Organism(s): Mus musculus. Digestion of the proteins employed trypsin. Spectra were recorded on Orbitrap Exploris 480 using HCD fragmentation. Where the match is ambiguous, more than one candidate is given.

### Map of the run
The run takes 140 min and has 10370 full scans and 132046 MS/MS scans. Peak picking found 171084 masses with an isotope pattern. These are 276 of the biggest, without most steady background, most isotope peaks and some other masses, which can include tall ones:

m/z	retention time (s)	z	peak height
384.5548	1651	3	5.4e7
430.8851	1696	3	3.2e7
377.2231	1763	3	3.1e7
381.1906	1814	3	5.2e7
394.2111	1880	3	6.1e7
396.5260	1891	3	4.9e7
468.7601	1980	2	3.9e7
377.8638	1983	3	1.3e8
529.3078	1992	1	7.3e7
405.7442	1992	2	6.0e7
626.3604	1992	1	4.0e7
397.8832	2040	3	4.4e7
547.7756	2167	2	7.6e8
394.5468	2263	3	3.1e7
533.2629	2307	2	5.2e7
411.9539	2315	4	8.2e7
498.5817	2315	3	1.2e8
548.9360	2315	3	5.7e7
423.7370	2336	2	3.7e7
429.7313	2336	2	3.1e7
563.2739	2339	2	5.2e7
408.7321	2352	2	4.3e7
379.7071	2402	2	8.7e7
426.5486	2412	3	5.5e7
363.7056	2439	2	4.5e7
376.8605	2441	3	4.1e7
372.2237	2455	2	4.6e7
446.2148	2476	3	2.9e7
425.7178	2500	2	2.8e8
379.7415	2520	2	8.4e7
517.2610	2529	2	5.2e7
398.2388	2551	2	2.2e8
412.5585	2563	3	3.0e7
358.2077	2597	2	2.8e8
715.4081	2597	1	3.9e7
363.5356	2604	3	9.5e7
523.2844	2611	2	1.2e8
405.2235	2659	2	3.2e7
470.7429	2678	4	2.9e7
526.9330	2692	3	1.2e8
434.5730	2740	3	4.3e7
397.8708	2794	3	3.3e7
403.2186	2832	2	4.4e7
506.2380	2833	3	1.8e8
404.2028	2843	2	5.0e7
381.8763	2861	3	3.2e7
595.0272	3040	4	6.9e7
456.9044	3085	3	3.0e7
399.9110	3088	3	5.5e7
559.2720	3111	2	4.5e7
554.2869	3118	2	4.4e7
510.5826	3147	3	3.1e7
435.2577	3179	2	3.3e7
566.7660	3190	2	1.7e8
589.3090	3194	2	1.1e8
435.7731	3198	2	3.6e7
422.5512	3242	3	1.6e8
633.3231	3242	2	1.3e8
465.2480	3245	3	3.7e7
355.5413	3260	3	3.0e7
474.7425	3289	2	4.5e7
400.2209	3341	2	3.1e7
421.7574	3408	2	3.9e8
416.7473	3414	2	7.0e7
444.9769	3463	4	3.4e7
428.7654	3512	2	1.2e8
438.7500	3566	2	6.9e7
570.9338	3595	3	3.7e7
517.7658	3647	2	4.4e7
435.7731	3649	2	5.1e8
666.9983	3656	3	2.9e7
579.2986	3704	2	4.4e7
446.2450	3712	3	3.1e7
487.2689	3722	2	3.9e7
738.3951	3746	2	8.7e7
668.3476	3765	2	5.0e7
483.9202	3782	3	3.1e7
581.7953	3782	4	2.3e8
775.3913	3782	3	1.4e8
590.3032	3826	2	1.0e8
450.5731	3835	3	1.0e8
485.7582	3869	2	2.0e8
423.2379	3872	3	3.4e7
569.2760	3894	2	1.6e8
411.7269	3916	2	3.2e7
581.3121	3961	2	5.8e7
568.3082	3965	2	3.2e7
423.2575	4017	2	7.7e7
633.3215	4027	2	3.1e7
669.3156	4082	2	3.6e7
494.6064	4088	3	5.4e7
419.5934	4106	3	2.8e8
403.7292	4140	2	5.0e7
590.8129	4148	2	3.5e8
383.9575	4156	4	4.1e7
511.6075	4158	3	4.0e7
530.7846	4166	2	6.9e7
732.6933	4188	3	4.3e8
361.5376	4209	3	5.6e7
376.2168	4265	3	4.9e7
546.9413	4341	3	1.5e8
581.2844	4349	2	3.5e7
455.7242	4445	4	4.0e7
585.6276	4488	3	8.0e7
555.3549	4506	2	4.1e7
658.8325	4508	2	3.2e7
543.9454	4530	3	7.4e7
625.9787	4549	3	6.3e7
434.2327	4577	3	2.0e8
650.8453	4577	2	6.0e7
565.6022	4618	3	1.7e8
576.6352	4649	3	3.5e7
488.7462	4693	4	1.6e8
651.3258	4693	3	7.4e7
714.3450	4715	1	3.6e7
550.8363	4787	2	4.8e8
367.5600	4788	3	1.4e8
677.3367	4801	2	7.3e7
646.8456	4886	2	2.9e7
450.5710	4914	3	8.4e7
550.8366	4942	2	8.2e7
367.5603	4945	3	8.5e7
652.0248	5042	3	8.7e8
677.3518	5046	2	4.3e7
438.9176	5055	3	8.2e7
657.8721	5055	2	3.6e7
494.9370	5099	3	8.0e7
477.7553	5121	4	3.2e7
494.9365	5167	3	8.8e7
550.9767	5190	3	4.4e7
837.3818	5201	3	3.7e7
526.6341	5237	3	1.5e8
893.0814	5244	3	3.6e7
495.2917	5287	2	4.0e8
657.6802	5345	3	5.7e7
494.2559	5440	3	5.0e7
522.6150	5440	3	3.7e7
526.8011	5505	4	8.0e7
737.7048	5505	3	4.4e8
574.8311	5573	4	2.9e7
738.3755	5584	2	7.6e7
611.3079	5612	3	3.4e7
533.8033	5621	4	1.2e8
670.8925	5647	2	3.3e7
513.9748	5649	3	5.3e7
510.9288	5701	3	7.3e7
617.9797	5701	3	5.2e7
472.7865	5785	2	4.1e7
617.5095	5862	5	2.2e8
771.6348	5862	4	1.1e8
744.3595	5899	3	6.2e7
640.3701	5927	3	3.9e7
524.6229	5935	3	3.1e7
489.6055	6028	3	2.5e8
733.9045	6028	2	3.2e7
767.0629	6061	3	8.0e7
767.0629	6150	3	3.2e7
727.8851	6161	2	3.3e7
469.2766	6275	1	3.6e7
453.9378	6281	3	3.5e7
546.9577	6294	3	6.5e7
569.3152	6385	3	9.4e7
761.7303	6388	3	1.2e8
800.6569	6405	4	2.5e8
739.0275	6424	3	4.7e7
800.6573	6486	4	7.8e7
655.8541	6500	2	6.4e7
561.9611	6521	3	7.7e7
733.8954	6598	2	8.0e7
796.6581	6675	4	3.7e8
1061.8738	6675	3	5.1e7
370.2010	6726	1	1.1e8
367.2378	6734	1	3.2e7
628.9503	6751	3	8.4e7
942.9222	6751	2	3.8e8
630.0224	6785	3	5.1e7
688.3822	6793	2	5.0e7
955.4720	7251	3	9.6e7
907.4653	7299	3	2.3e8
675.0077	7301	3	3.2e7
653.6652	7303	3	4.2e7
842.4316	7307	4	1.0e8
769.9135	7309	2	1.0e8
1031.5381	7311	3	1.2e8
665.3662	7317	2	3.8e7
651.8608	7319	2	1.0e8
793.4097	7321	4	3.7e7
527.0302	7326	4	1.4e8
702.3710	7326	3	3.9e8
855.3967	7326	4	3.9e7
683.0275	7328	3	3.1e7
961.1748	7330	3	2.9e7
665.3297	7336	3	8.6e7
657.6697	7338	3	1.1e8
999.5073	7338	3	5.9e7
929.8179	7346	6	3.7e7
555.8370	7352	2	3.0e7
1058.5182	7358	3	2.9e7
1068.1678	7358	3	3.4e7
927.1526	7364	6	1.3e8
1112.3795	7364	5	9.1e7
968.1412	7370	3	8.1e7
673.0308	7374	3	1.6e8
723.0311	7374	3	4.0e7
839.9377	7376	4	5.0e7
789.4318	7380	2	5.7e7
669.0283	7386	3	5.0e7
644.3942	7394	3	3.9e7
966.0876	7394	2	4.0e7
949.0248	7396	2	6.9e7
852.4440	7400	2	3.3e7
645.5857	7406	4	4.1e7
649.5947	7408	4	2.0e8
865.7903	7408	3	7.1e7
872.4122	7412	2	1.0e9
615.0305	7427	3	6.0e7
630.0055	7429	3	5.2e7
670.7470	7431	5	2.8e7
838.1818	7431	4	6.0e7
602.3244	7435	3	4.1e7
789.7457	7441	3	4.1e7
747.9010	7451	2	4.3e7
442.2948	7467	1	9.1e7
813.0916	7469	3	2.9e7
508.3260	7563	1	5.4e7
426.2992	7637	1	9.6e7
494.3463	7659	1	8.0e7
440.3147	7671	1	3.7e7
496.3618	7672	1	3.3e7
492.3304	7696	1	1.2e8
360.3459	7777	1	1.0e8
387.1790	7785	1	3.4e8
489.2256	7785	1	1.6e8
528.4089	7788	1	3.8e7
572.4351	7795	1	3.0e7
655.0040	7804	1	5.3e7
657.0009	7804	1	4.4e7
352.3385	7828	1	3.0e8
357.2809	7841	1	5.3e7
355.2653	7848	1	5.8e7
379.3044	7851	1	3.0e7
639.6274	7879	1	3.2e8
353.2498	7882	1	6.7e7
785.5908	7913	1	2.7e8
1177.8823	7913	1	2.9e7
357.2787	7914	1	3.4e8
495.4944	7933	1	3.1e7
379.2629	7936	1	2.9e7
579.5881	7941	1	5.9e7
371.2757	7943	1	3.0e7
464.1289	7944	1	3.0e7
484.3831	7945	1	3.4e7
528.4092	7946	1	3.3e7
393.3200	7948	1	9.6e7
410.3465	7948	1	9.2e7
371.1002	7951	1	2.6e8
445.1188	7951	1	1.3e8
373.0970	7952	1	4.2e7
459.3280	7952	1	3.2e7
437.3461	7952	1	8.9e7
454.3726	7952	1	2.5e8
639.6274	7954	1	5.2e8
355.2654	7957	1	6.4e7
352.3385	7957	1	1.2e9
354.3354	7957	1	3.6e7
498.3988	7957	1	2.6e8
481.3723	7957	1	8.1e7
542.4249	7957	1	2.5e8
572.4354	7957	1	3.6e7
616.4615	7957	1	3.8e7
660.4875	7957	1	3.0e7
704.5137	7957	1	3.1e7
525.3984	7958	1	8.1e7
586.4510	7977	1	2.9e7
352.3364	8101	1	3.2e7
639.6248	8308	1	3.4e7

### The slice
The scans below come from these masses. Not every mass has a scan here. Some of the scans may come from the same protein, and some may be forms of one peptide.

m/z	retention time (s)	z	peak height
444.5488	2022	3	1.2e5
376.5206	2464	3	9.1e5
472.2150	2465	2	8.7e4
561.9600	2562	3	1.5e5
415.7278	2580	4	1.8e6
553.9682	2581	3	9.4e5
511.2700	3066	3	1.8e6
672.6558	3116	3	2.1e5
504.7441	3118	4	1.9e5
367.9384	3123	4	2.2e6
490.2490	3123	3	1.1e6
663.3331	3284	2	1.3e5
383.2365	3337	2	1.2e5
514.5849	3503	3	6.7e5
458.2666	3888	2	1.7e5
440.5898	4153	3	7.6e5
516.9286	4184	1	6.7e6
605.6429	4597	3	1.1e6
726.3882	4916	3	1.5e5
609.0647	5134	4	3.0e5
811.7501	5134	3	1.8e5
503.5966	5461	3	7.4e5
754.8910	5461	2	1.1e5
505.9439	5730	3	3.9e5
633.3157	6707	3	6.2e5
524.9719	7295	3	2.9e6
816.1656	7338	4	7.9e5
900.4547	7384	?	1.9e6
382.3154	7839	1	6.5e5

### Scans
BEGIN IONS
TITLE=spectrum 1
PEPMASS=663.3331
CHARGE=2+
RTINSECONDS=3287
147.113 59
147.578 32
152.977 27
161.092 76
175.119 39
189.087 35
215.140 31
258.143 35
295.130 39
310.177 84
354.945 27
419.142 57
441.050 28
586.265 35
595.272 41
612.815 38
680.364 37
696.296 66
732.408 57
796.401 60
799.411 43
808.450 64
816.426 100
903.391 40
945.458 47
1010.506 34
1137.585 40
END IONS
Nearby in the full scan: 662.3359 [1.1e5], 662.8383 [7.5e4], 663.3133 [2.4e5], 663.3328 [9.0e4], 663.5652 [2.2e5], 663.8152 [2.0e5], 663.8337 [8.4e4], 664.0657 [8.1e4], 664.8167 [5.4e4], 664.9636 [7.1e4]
ID: TSDDVKEQIYK, very strong
From: Small ribosomal subunit protein uS15 (Rps13, P62301)
Annotated peaks: 147.113 y(1) | 161.092 a(2) | 189.087 b(2) | 310.177 y(2) | 419.142 b(4) | 612.815 y(10)(2+) | 680.364 y(5) | 808.450 y(6) | 1137.585 y(9)

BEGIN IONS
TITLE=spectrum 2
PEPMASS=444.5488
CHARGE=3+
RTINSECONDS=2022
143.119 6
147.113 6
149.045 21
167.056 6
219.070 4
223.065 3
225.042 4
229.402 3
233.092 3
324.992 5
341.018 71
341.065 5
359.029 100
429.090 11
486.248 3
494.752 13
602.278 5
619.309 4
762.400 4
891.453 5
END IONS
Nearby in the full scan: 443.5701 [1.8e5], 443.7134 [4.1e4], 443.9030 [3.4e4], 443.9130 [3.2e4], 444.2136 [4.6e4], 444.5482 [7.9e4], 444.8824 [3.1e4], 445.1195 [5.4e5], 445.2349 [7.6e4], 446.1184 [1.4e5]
ID: DDIPEEDKGSVK, strong
From: Protein FRG1 (Frg1, P97376)
Annotated peaks: 147.113 y(1) | 494.752 y(9)(2+) | 762.400 y(7) | 891.453 y(8)

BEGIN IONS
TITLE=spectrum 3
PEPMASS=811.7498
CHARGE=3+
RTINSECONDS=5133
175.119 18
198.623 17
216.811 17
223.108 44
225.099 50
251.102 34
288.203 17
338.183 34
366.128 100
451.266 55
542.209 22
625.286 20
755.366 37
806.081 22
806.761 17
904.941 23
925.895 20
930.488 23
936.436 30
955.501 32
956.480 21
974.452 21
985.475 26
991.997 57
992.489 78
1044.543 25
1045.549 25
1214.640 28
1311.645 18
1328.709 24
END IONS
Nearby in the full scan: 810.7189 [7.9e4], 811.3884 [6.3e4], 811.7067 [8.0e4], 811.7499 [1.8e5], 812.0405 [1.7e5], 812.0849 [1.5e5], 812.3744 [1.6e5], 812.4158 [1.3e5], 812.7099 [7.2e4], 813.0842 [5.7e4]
ID: HSILPVDDDINGLNEEQKQLR, strong
From: Isovaleryl-CoA dehydrogenase, mitochondrial (Ivd, Q9JHI5)
Annotated peaks: 175.119 y(1) | 225.099 b(2) | 288.203 y(2) | 338.183 b(3) | 451.266 b(4) | 542.209 internal PVDDD | 806.081 prec-17(3+) | 930.488 y(7) | 936.436 b(17)-18(2+) | 974.452 b(9)-18 | 991.997 y(17)(2+) | 1044.543 y(8) | 1045.549 y(8) 13C | 1214.640 y(10) | 1311.645 y(11)-17 | 1328.709 y(11)

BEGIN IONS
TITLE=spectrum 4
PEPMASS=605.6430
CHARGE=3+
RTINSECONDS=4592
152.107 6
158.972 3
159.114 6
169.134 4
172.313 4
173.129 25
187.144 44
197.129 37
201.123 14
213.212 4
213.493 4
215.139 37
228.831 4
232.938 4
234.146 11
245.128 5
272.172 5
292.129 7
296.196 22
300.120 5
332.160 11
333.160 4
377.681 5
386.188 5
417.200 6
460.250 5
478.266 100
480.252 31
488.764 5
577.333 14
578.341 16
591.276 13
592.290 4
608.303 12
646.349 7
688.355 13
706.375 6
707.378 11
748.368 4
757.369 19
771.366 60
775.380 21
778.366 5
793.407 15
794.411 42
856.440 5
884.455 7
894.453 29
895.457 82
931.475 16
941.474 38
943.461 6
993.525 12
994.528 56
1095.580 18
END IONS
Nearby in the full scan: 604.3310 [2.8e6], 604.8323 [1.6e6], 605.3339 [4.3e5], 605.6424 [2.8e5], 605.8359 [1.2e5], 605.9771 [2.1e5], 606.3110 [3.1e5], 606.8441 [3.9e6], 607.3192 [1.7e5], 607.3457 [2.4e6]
ID: KLDTTESVGIYQGFEK, strong
From: Protein kinase C delta type (Prkcd, P28867)
Annotated peaks: 377.681 y(6)-17(2+) | 386.188 y(6)(2+) | 417.200 internal TESV | 480.252 y(4) | 591.276 y(5)-17 | 608.303 y(5) | 688.355 b(6) | 757.369 b(7)-18 | 771.366 y(6) | 775.380 b(7) | 778.366 y(14)-18(2+) | 856.440 b(8)-18 | 884.455 y(7) | 931.475 b(9) | 941.474 y(8)

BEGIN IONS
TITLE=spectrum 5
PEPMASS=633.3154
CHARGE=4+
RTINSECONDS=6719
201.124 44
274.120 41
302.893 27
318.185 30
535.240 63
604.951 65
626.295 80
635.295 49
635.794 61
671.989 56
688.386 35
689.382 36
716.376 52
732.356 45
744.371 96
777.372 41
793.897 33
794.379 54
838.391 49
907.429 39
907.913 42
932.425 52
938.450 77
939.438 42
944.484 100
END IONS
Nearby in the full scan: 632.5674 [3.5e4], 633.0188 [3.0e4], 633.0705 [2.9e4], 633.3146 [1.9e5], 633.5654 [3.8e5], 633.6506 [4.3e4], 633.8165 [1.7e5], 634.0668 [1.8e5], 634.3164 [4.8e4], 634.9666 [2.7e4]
ID: SIDRPFIDPQRYEEEHLSWL, strong
From: Vacuolar protein sorting-associated protein 18 homolog (Vps18, Q8R307)
Annotated peaks: 201.124 b(2) | 318.185 y(2) | 716.376 b(6) | 777.372 y(18)(3+) | 793.897 y(12)(2+) | 938.450 b(15)(2+) | 944.484 b(8)

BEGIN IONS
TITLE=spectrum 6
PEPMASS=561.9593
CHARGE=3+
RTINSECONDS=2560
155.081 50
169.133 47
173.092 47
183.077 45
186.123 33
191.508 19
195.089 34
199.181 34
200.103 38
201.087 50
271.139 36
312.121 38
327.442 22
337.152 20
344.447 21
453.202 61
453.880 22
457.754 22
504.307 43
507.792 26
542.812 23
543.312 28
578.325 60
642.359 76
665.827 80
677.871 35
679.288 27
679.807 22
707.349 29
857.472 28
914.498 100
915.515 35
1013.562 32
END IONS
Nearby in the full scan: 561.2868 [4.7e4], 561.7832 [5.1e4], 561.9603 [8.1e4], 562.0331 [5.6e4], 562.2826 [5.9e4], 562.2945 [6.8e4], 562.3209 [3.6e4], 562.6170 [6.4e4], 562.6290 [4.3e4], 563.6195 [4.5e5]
ID: EAEAGAAAVGPSREQLK, very strong
From: Vacuolar protein sorting-associated protein 18 homolog (Vps18, Q8R307)
Annotated peaks: 155.081 internal GP | 173.092 a(2) | 183.077 b(2)-18 | 200.103 internal AGA | 201.087 b(2) | 271.139 internal AGAA | 312.121 b(3)-18 | 457.754 y(8)(2+) | 542.812 y(10)(2+) | 543.312 y(10)(2+) 13C | 578.325 y(11)(2+) | 642.359 y(13)(2+) | 677.871 y(14)(2+) | 857.472 y(7) | 914.498 y(8) | 1013.562 y(9)

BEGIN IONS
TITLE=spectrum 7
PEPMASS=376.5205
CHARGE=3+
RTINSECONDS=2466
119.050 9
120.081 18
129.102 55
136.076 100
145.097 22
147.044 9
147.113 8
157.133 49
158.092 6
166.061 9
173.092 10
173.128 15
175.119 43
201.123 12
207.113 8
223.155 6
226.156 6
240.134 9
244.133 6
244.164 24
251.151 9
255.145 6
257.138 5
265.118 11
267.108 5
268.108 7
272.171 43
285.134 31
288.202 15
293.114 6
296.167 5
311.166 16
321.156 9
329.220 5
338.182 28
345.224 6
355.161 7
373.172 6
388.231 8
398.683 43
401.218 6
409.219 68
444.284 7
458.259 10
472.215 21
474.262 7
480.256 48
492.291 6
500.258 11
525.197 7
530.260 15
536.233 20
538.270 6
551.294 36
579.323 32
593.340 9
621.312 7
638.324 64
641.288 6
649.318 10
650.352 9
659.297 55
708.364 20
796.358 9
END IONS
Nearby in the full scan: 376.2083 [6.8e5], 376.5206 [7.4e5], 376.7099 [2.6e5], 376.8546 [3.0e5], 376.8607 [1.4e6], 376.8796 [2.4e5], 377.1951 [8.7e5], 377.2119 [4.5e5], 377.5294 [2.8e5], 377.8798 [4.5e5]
ID: AIFHEEEPR, very strong
From: AP-3 complex subunit delta-1 (Ap3d1, O54774)
Annotated peaks: 120.081 immonium F | 157.133 a(2) | 158.092 y(1)-17 | 175.119 y(1) | 255.145 y(2)-17 | 272.171 y(2) | 398.683 y(6)(2+) | 401.218 y(3) | 472.215 y(7)(2+) | 525.197 internal HEEE | 530.260 y(4) | 641.288 y(5)-18 | 659.297 y(5) | 796.358 y(6)
Probable co-eluting peptide: YEKDIAAYR (3+, m/z 376.86): 293.114 b(2) | 338.182 y(2) | 409.219 y(3) | 480.256 y(4) | 536.233 b(4) | 593.340 y(5) | 649.318 b(5) | 708.364 y(6)

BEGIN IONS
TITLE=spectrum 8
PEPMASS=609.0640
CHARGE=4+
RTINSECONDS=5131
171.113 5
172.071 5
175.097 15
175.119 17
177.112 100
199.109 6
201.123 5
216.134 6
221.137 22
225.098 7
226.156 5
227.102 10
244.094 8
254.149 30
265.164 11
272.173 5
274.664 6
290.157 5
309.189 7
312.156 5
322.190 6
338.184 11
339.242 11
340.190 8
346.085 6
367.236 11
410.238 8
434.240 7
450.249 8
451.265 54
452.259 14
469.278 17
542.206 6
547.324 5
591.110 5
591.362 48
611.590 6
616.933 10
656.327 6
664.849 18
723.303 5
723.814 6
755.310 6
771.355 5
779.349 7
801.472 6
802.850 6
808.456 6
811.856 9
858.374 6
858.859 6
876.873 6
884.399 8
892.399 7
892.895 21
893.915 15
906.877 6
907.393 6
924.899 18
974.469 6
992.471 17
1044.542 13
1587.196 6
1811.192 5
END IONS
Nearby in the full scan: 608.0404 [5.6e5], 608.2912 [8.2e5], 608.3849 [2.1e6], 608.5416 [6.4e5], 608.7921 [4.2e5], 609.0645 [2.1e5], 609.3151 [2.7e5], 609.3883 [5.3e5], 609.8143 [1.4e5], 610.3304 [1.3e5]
The same neutral mass as scan 3, at another charge and at about the same time. Shared peaks include that scan's b(2), b(3), b(4), y(1) and y(8).
ID: HSILPVDDDINGLNEEQKQLR, very strong
From: Isovaleryl-CoA dehydrogenase, mitochondrial (Ivd, Q9JHI5)
Annotated peaks: 175.119 y(1) | 225.098 b(2) | 274.664 b(5)(2+) | 312.156 internal PVD | 338.184 b(3) | 346.085 internal DDD | 451.265 b(4) | 542.206 internal PVDDD | 656.327 y(11)-17(2+) | 664.849 y(11)(2+) | 893.915 y(15)(2+) | 974.469 b(9)-18 | 992.471 b(9) | 1044.542 y(8)

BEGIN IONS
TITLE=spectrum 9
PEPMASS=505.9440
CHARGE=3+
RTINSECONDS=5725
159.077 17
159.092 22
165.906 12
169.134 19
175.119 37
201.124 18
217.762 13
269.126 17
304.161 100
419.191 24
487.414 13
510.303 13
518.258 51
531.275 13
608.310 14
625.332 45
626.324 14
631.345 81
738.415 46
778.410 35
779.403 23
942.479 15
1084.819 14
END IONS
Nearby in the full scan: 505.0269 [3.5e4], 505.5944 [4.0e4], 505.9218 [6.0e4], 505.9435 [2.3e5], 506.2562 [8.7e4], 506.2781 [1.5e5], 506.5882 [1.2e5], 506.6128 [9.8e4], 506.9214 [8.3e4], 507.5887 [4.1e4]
ID: DLKPGNIFLVDER, very strong
From: Interferon-induced, double-stranded RNA-activated protein kinase (Eif2ak2, Q03963)
Annotated peaks: 175.119 y(1) | 201.124 a(2) | 269.126 internal PGN | 304.161 y(2) | 419.191 y(3) | 518.258 y(4) | 608.310 b(6)-17 | 625.332 b(6) | 631.345 y(5) | 738.415 b(7) | 778.410 y(6)

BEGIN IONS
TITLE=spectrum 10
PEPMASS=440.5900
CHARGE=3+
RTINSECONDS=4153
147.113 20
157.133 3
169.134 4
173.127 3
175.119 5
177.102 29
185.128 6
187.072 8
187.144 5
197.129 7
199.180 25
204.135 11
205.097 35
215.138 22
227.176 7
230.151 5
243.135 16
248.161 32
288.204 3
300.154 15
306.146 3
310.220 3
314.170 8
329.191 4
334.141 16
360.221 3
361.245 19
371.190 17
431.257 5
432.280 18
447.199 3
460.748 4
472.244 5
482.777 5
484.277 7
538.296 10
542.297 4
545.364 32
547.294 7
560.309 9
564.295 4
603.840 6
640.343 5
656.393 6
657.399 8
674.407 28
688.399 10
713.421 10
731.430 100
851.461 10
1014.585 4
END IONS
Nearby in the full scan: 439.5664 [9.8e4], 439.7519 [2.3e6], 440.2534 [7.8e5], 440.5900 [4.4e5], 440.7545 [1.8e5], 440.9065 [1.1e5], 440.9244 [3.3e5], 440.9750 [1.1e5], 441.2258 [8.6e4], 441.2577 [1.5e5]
ID: LIELYKEAGVGK, very strong
From: Transaldolase (Taldo1, Q93092)
Annotated peaks: 147.113 y(1) | 199.180 a(2) | 204.135 y(2) | 227.176 b(2) | 360.221 y(4) | 431.257 y(5) | 482.777 y(9)(2+) | 538.296 y(10)-18(2+) | 542.297 y(6)-18 | 547.294 y(10)(2+) | 560.309 y(6) | 603.840 y(11)(2+) | 688.399 y(7) | 851.461 y(8)
Probable co-eluting peptide: FGELALTK (2+, m/z 439.75): 205.097 b(2) | 248.161 y(2) | 334.141 b(3) | 361.245 y(3) | 432.280 y(4) | 545.364 y(5) | 674.407 y(6) | 731.430 y(7)

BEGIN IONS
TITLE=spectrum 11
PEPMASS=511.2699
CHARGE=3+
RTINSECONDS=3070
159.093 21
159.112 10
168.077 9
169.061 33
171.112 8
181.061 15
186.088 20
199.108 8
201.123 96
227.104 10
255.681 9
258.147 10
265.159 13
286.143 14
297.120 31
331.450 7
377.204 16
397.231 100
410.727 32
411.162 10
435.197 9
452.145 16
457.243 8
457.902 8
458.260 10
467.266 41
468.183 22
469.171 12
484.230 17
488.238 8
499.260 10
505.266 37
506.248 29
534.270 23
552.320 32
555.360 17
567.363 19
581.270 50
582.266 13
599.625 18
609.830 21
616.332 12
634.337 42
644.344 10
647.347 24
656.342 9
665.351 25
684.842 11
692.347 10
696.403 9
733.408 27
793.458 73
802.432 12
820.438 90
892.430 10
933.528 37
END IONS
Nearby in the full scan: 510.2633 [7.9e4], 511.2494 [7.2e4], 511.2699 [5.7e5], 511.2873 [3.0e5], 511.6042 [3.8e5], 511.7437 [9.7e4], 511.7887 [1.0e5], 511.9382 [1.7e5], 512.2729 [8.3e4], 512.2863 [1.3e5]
ID: QGQDGLLSVKETEK, very strong
From: Endoplasmic reticulum resident protein 29 (Erp29, P57759)
Annotated peaks: 168.077 b(2)-18 | 169.061 b(2)-17 | 171.112 internal GL | 186.088 b(2) | 201.123 internal LS | 258.147 y(2)-18 | 286.143 internal DGL | 297.120 b(3)-17 | 377.204 y(3) | 410.727 y(7)(2+) | 411.162 b(4)-18 | 458.260 y(8)-18(2+) | 467.266 y(8)(2+) | 468.183 b(5)-18 | 469.171 b(5)-17 | 488.238 y(4)-18 | 505.266 prec-18(3+) | 506.248 y(4) | 552.320 y(10)(2+) | 581.270 b(6)-18 | 609.830 y(11)(2+) | 616.332 y(5)-18 | 634.337 y(5) | 665.351 y(12)-17(2+) | 684.842 b(13)-17(2+) | 733.408 y(6) | 802.432 y(7)-18 | 820.438 y(7) | 933.528 y(8)

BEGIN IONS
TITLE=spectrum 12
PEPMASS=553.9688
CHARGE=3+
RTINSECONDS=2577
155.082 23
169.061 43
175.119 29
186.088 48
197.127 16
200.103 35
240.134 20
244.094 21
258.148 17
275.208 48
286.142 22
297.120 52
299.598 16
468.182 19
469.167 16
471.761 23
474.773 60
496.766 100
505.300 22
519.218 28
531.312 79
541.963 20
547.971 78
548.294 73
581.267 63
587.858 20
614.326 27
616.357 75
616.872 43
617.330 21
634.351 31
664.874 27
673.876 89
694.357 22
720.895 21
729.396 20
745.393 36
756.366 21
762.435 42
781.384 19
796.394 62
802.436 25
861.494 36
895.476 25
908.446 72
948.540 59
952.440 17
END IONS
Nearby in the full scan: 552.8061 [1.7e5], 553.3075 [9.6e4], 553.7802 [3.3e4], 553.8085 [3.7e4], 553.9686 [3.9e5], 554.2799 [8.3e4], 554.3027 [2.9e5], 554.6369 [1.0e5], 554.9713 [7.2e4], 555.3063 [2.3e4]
Against scan 11, this peptide measures about 128.10 Da heavier. Shared peaks include that scan's b(2). Shifted by that mass: that scan's y(3) to 505.300 (y(4) here), y(4) to 634.351 (y(5) here), y(5) to 762.435 (y(6) here), y(6) to 861.494 (y(7) here), y(7) to 948.540 (y(8) here).
ID: QGQDGLLSVKETEKK, very strong
From: Endoplasmic reticulum resident protein 29 (Erp29, P57759)
Annotated peaks: 169.061 b(2)-17 | 186.088 b(2) | 240.134 internal KE-18 | 244.094 internal QD | 258.148 internal KE | 275.208 y(2) | 286.142 internal DGL | 297.120 b(3)-17 | 468.182 b(5)-18 | 469.167 b(5)-17 | 474.773 y(8)(2+) | 505.300 y(4) | 531.312 y(9)(2+) | 547.971 prec-18(3+) | 548.294 prec-17(3+) | 581.267 b(6)-18 | 587.858 y(10)(2+) | 616.357 y(11)(2+) | 634.351 y(5) | 664.874 y(12)-18(2+) | 673.876 y(12)(2+) | 694.357 b(7)-18 | 729.396 y(13)-17(2+) | 762.435 y(6) | 781.384 b(8)-18 | 861.494 y(7) | 948.540 y(8)

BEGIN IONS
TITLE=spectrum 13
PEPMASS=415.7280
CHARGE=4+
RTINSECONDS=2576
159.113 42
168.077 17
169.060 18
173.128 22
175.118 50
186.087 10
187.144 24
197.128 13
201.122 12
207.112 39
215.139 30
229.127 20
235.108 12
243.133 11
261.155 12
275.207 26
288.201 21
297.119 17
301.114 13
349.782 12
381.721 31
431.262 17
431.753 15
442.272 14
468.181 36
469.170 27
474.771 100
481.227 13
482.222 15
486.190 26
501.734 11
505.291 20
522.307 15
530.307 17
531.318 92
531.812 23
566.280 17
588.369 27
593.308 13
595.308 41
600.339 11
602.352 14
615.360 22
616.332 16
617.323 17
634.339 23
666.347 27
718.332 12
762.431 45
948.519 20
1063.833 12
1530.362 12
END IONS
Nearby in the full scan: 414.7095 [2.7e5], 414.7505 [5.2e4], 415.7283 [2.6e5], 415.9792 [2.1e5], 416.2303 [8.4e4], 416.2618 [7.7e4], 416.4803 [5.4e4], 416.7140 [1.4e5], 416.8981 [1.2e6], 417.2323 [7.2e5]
The same neutral mass as scan 12, in a different charge state and at about the same time. The peaks in common include that scan's b(2), y(2), y(4), y(5), y(6), y(8), y(8)(2+) and y(9)(2+).
ID: QGQDGLLSVKETEKK, very strong
From: Endoplasmic reticulum resident protein 29 (Erp29, P57759)
Annotated peaks: 168.077 b(2)-18 | 169.060 b(2)-17 | 173.128 internal LS-28 | 186.087 b(2) | 201.122 internal LS | 275.207 y(2) | 297.119 b(3)-17 | 301.114 internal GQD | 381.721 y(6)(2+) | 431.262 y(7)(2+) | 468.181 b(5)-18 | 469.170 b(5)-17 | 474.771 y(8)(2+) | 486.190 b(5) | 505.291 y(4) | 522.307 y(9)-18(2+) | 531.318 y(9)(2+) | 616.332 y(5)-18 | 617.323 y(5)-17 | 634.339 y(5) | 762.431 y(6) | 948.519 y(8)

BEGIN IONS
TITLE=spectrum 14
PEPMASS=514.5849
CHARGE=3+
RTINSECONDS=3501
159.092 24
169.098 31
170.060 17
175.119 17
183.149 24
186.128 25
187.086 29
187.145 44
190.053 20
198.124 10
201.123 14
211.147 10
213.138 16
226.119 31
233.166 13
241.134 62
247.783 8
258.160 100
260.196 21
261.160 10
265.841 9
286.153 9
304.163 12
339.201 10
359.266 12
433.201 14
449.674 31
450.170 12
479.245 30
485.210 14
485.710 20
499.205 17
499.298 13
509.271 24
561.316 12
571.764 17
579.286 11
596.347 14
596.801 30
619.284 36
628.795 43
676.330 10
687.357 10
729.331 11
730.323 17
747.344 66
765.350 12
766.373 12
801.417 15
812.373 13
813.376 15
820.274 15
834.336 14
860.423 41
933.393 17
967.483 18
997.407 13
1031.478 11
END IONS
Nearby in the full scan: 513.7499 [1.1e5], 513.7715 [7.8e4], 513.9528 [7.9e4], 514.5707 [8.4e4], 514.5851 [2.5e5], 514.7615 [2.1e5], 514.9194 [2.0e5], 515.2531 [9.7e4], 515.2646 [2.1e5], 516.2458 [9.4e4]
ID: WVPQM(ox)ADHSDVLK, very strong
From: Hydroxymethylglutaryl-CoA lyase, mitochondrial (Hmgcl, P38060)
Annotated peaks: 159.092 immonium W | 258.160 a(2) | 260.196 y(2) | 286.153 b(2) | 359.266 y(3) | 561.316 y(5) | 571.764 y(10)-17(2+) | 596.801 y(11)-64(2+) | 628.795 y(11)(2+) | 729.331 b(6) | 967.483 y(9)-64 | 1031.478 y(9)

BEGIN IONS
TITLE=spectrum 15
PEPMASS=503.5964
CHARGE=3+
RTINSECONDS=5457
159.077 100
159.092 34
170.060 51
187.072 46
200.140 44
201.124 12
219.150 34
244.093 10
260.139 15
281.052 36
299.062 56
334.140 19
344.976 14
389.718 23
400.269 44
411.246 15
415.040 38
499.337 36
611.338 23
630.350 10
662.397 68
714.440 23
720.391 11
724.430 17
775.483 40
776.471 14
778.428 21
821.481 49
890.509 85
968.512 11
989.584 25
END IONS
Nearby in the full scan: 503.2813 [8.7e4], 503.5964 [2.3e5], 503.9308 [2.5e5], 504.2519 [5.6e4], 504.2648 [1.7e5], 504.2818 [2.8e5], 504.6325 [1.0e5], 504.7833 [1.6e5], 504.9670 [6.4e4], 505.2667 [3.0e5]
ID: DAGEFVDLYVPRK, very strong
From: Small ribosomal subunit protein eS21 (Rps21, Q9CQR2)
Annotated peaks: 159.077 a(2) | 187.072 b(2) | 244.093 b(3) | 334.140 internal GEF | 400.269 y(3) | 499.337 y(4) | 662.397 y(5) | 775.483 y(6) | 890.509 y(7) | 989.584 y(8)

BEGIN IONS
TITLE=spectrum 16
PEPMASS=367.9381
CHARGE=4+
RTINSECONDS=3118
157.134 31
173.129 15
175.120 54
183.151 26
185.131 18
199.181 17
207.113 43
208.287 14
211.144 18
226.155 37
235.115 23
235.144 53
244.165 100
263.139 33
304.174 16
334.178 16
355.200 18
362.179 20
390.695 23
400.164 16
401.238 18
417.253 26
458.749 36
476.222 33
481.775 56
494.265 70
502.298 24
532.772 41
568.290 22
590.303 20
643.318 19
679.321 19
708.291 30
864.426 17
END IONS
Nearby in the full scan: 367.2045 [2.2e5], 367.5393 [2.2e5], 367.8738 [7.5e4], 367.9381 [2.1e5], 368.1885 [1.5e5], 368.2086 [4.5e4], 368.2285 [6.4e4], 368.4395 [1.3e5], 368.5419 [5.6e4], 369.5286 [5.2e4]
ID: VYAALGNHDFHPK, very strong
From: Acid sphingomyelinase-like phosphodiesterase 3b (Smpdl3b, P58242)
Annotated peaks: 226.155 y(2)-18 | 235.144 a(2) | 244.165 y(2) | 263.139 b(2) | 334.178 b(3) | 390.695 y(6)(2+) | 400.164 internal HDF | 476.222 y(8)(2+) | 532.772 y(9)(2+) | 568.290 y(10)(2+) | 643.318 y(5)

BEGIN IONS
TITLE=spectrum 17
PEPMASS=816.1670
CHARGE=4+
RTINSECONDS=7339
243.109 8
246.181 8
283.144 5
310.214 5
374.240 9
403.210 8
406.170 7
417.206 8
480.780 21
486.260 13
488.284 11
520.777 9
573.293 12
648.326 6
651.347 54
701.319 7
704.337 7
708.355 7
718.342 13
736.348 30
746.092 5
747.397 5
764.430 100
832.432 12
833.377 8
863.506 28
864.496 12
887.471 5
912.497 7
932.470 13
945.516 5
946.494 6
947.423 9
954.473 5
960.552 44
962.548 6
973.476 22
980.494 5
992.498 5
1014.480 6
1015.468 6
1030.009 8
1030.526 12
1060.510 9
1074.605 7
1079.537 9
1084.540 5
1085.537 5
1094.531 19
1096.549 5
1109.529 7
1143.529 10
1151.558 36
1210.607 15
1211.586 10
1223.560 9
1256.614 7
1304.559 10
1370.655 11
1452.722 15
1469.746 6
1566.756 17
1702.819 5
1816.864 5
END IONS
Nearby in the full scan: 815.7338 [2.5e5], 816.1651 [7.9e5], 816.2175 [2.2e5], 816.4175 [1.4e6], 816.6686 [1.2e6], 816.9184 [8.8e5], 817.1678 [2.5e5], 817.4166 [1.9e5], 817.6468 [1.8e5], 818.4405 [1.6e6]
ID: LDKESYPVFYLFRDGDLENPVLYNGAVK, very strong
From: Endoplasmic reticulum resident protein 29 (Erp29, P57759)
Annotated peaks: 243.109 internal NGA | 246.181 y(2) | 310.214 internal PVL | 374.240 y(4) | 406.170 internal YNGA | 417.206 b(7)(2+) | 480.780 y(9)(2+) | 486.260 b(4) | 488.284 y(5) | 573.293 b(5) | 651.347 y(6) | 708.355 a(6) | 718.342 b(6)-18 | 736.348 b(6) | 747.397 y(7)-17 | 764.430 y(7) | 863.506 y(8) | 932.470 b(8) | 960.552 y(9) | 973.476 b(16)(2+) | 1030.009 b(17)(2+) | 1074.605 y(10) | 1079.537 b(9) | 1085.537 b(18)-18(2+) | 1094.531 b(18)(2+) | 1151.558 b(19)(2+)

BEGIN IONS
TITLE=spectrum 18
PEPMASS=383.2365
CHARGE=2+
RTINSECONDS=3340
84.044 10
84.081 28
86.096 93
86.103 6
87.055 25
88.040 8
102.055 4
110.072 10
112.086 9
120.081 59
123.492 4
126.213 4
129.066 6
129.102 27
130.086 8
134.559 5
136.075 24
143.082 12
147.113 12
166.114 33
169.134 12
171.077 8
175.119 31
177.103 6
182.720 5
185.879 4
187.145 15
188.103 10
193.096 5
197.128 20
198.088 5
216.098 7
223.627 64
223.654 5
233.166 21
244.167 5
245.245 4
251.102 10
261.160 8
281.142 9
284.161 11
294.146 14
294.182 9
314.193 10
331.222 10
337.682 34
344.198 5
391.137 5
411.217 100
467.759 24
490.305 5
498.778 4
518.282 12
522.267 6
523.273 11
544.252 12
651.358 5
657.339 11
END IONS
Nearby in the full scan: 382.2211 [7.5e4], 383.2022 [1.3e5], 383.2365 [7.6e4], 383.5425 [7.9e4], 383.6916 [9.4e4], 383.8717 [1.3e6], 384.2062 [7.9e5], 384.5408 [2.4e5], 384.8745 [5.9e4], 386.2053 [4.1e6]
ID: unassigned

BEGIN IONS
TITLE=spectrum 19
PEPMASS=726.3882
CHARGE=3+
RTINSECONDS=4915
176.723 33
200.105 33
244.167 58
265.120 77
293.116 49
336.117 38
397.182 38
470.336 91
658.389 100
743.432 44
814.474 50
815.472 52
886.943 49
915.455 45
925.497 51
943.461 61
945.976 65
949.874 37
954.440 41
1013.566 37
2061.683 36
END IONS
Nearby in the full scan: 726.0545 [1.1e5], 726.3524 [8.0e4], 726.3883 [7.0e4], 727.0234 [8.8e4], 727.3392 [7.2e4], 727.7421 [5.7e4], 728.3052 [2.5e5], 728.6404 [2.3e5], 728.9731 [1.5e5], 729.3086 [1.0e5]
ID: TGKEIKDYVEAQAGTDPLLK as its M+1 isotope, weak
From: Guanine nucleotide-binding protein G(I)/G(S)/G(O) subunit gamma-T2 (Gngt2, Q61017), if the peptide is right
Annotated peaks: 470.336 y(4) | 743.432 y(7) | 814.474 y(8) | 815.472 y(8) 13C | 925.497 y(9)-17 | 1013.566 y(10)

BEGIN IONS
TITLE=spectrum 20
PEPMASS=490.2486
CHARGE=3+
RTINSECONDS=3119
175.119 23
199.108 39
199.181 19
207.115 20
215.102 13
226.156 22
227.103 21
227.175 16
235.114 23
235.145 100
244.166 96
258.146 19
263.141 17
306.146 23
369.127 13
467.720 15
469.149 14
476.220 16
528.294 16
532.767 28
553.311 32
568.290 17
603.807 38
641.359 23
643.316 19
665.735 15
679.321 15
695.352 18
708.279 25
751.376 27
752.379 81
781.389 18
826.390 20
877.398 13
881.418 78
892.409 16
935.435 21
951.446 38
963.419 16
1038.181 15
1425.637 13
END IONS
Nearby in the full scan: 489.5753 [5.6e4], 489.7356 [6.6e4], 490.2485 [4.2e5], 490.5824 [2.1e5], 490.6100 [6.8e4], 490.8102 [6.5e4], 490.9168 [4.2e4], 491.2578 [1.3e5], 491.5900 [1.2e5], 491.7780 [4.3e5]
Same neutral mass as scan 16, in a different charge state and at about the same time. Recurring here: scan 16's b(2), y(2), y(5), y(8)(2+), y(9)(2+) and y(10)(2+).
ID: VYAALGNHDFHPK, very strong
From: Acid sphingomyelinase-like phosphodiesterase 3b (Smpdl3b, P58242)
Annotated peaks: 226.156 y(2)-18 | 235.145 a(2) | 244.166 y(2) | 263.141 b(2) | 306.146 internal YAA | 467.720 y(8)-17(2+) | 476.220 y(8)(2+) | 528.294 y(4) | 532.767 y(9)(2+) | 568.290 y(10)(2+) | 603.807 y(11)(2+) | 643.316 y(5) | 877.398 y(7)-17 | 951.446 y(8)

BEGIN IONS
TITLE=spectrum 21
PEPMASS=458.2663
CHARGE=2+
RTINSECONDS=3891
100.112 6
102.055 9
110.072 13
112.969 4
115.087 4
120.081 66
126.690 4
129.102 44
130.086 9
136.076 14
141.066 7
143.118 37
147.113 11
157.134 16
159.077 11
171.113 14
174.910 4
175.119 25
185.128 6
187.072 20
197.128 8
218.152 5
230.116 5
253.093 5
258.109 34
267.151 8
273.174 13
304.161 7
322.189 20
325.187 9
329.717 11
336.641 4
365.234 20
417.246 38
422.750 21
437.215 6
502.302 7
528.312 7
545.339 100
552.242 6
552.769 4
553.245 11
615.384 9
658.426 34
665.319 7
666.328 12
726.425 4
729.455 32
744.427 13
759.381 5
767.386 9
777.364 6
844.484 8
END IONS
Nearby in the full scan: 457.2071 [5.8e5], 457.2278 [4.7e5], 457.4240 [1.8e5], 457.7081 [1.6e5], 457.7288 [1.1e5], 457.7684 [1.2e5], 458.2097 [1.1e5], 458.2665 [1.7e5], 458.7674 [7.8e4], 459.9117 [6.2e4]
ID: ADAIKLER, very strong
From: Transaldolase (Taldo1, Q93092)
Annotated peaks: 102.055 immonium E | 157.134 internal AI-28 | 159.077 a(2) | 175.119 y(1) | 185.128 internal AI | 187.072 b(2) | 230.116 a(3) | 258.109 b(3) | 273.174 y(4)(2+) | 304.161 y(2) | 329.717 y(5)(2+) | 365.234 y(6)(2+) | 417.246 y(3) | 422.750 y(7)(2+) | 528.312 y(4)-17 | 545.339 y(4) | 658.426 y(5) | 729.455 y(6) | 844.484 y(7)

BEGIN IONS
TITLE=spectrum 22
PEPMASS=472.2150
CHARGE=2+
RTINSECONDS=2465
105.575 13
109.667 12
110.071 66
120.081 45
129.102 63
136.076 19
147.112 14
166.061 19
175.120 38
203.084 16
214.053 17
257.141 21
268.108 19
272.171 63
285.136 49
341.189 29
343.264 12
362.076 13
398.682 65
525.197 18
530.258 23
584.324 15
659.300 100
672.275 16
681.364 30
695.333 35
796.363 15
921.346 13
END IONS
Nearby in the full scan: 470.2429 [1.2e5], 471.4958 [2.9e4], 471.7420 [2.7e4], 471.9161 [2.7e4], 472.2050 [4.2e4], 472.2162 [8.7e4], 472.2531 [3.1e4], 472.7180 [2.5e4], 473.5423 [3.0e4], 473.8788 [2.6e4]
Compared with scan 7, the neutral mass is about 184.12 Da lighter. Shared peaks include that scan's y(1), y(2), y(4), y(5), y(6) and y(6)(2+).
ID: FHEEEPR, very strong
From: AP-3 complex subunit delta-1 (Ap3d1, O54774)
Annotated peaks: 110.071 immonium H | 120.081 immonium F | 175.120 y(1) | 257.141 a(2) | 272.171 y(2) | 285.136 b(2) | 398.682 y(6)(2+) | 525.197 internal HEEE | 530.258 y(4) | 659.300 y(5) | 672.275 b(5) | 796.363 y(6)

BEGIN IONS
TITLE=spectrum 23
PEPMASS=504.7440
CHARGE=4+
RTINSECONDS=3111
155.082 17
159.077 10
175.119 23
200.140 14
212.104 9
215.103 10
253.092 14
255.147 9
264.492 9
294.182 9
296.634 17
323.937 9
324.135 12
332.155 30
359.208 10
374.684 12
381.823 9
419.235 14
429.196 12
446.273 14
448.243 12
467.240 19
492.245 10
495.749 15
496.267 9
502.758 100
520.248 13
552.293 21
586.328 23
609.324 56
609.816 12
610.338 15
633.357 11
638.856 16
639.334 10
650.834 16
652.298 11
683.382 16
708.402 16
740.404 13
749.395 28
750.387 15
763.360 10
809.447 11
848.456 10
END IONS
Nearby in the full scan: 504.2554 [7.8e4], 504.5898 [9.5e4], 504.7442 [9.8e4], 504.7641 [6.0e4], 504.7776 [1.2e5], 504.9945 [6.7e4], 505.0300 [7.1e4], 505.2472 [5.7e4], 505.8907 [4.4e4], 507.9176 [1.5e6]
ID: DHASIQM(ox)NVAEVDRTTGR, strong
From: Small ribosomal subunit protein eS21 (Rps21, Q9CQR2)
Annotated peaks: 175.119 y(1) | 253.092 b(2) | 324.135 b(3) | 467.240 y(8)(2+) | 502.758 y(9)(2+) | 552.293 y(10)(2+) | 609.324 y(11)(2+) | 652.298 b(6)

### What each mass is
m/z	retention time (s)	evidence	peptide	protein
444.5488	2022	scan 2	DDIPEEDKGSVK	Frg1
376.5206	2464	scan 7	AIFHEEEPR	Ap3d1
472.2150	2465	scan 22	FHEEEPR	Ap3d1
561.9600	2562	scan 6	EAEAGAAAVGPSREQLK	Vps18
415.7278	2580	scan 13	QGQDGLLSVKETEKK	Erp29
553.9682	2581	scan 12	QGQDGLLSVKETEKK	Erp29
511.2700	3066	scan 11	QGQDGLLSVKETEK	Erp29
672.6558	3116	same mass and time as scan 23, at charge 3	DHASIQM(ox)NVAEVDRTTGR	Rps21
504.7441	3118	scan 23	DHASIQM(ox)NVAEVDRTTGR	Rps21
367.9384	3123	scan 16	VYAALGNHDFHPK	Smpdl3b
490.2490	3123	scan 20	VYAALGNHDFHPK	Smpdl3b
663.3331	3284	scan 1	TSDDVKEQIYK	Rps13
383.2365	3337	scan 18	not assigned	-
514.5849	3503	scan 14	WVPQM(ox)ADHSDVLK	Hmgcl
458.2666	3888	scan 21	ADAIKLER	Taldo1
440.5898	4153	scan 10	LIELYKEAGVGK	Taldo1
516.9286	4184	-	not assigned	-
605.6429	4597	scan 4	KLDTTESVGIYQGFEK	Prkcd
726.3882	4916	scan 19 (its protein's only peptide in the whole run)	TGKEIKDYVEAQAGTDPLLK as its M+1 isotope (uncertain)	Gngt2, if the peptide is right (rests on one peptide)
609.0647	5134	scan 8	HSILPVDDDINGLNEEQKQLR	Ivd
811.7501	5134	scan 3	HSILPVDDDINGLNEEQKQLR	Ivd
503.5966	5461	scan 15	DAGEFVDLYVPRK	Rps21
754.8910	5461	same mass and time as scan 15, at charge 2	DAGEFVDLYVPRK	Rps21
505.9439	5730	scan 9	DLKPGNIFLVDER	Eif2ak2
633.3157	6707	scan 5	SIDRPFIDPQRYEEEHLSWL	Vps18
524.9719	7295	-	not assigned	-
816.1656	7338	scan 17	LDKESYPVFYLFRDGDLENPVLYNGAVK	Erp29
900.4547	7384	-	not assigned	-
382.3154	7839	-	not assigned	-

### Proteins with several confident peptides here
- Scans 5 and 6: 2 peptides of Vacuolar protein sorting-associated protein 18 homolog (Vps18, Q8R307). These scans cover residues 917-933 and 954-973 of its 973 residues.
- Scans 7 and 22: 2 peptides of AP-3 complex subunit delta-1 (Ap3d1, O54774). These scans cover residues 643-651 of its 1199 residues.
- Scans 10 and 21: 2 peptides of Transaldolase (Taldo1, Q93092). These scans cover residues 125-136 and 317-324 of its 337 residues.
- Scans 11, 12, 13 and 17: 3 peptides of Endoplasmic reticulum resident protein 29 (Erp29, P57759). These scans cover residues 112-139 and 185-199 of its 262 residues.
- Scans 15 and 23: 2 peptides of Small ribosomal subunit protein eS21 (Rps21, Q9CQR2). These scans cover residues 4-16 and 28-45 of its 83 residues.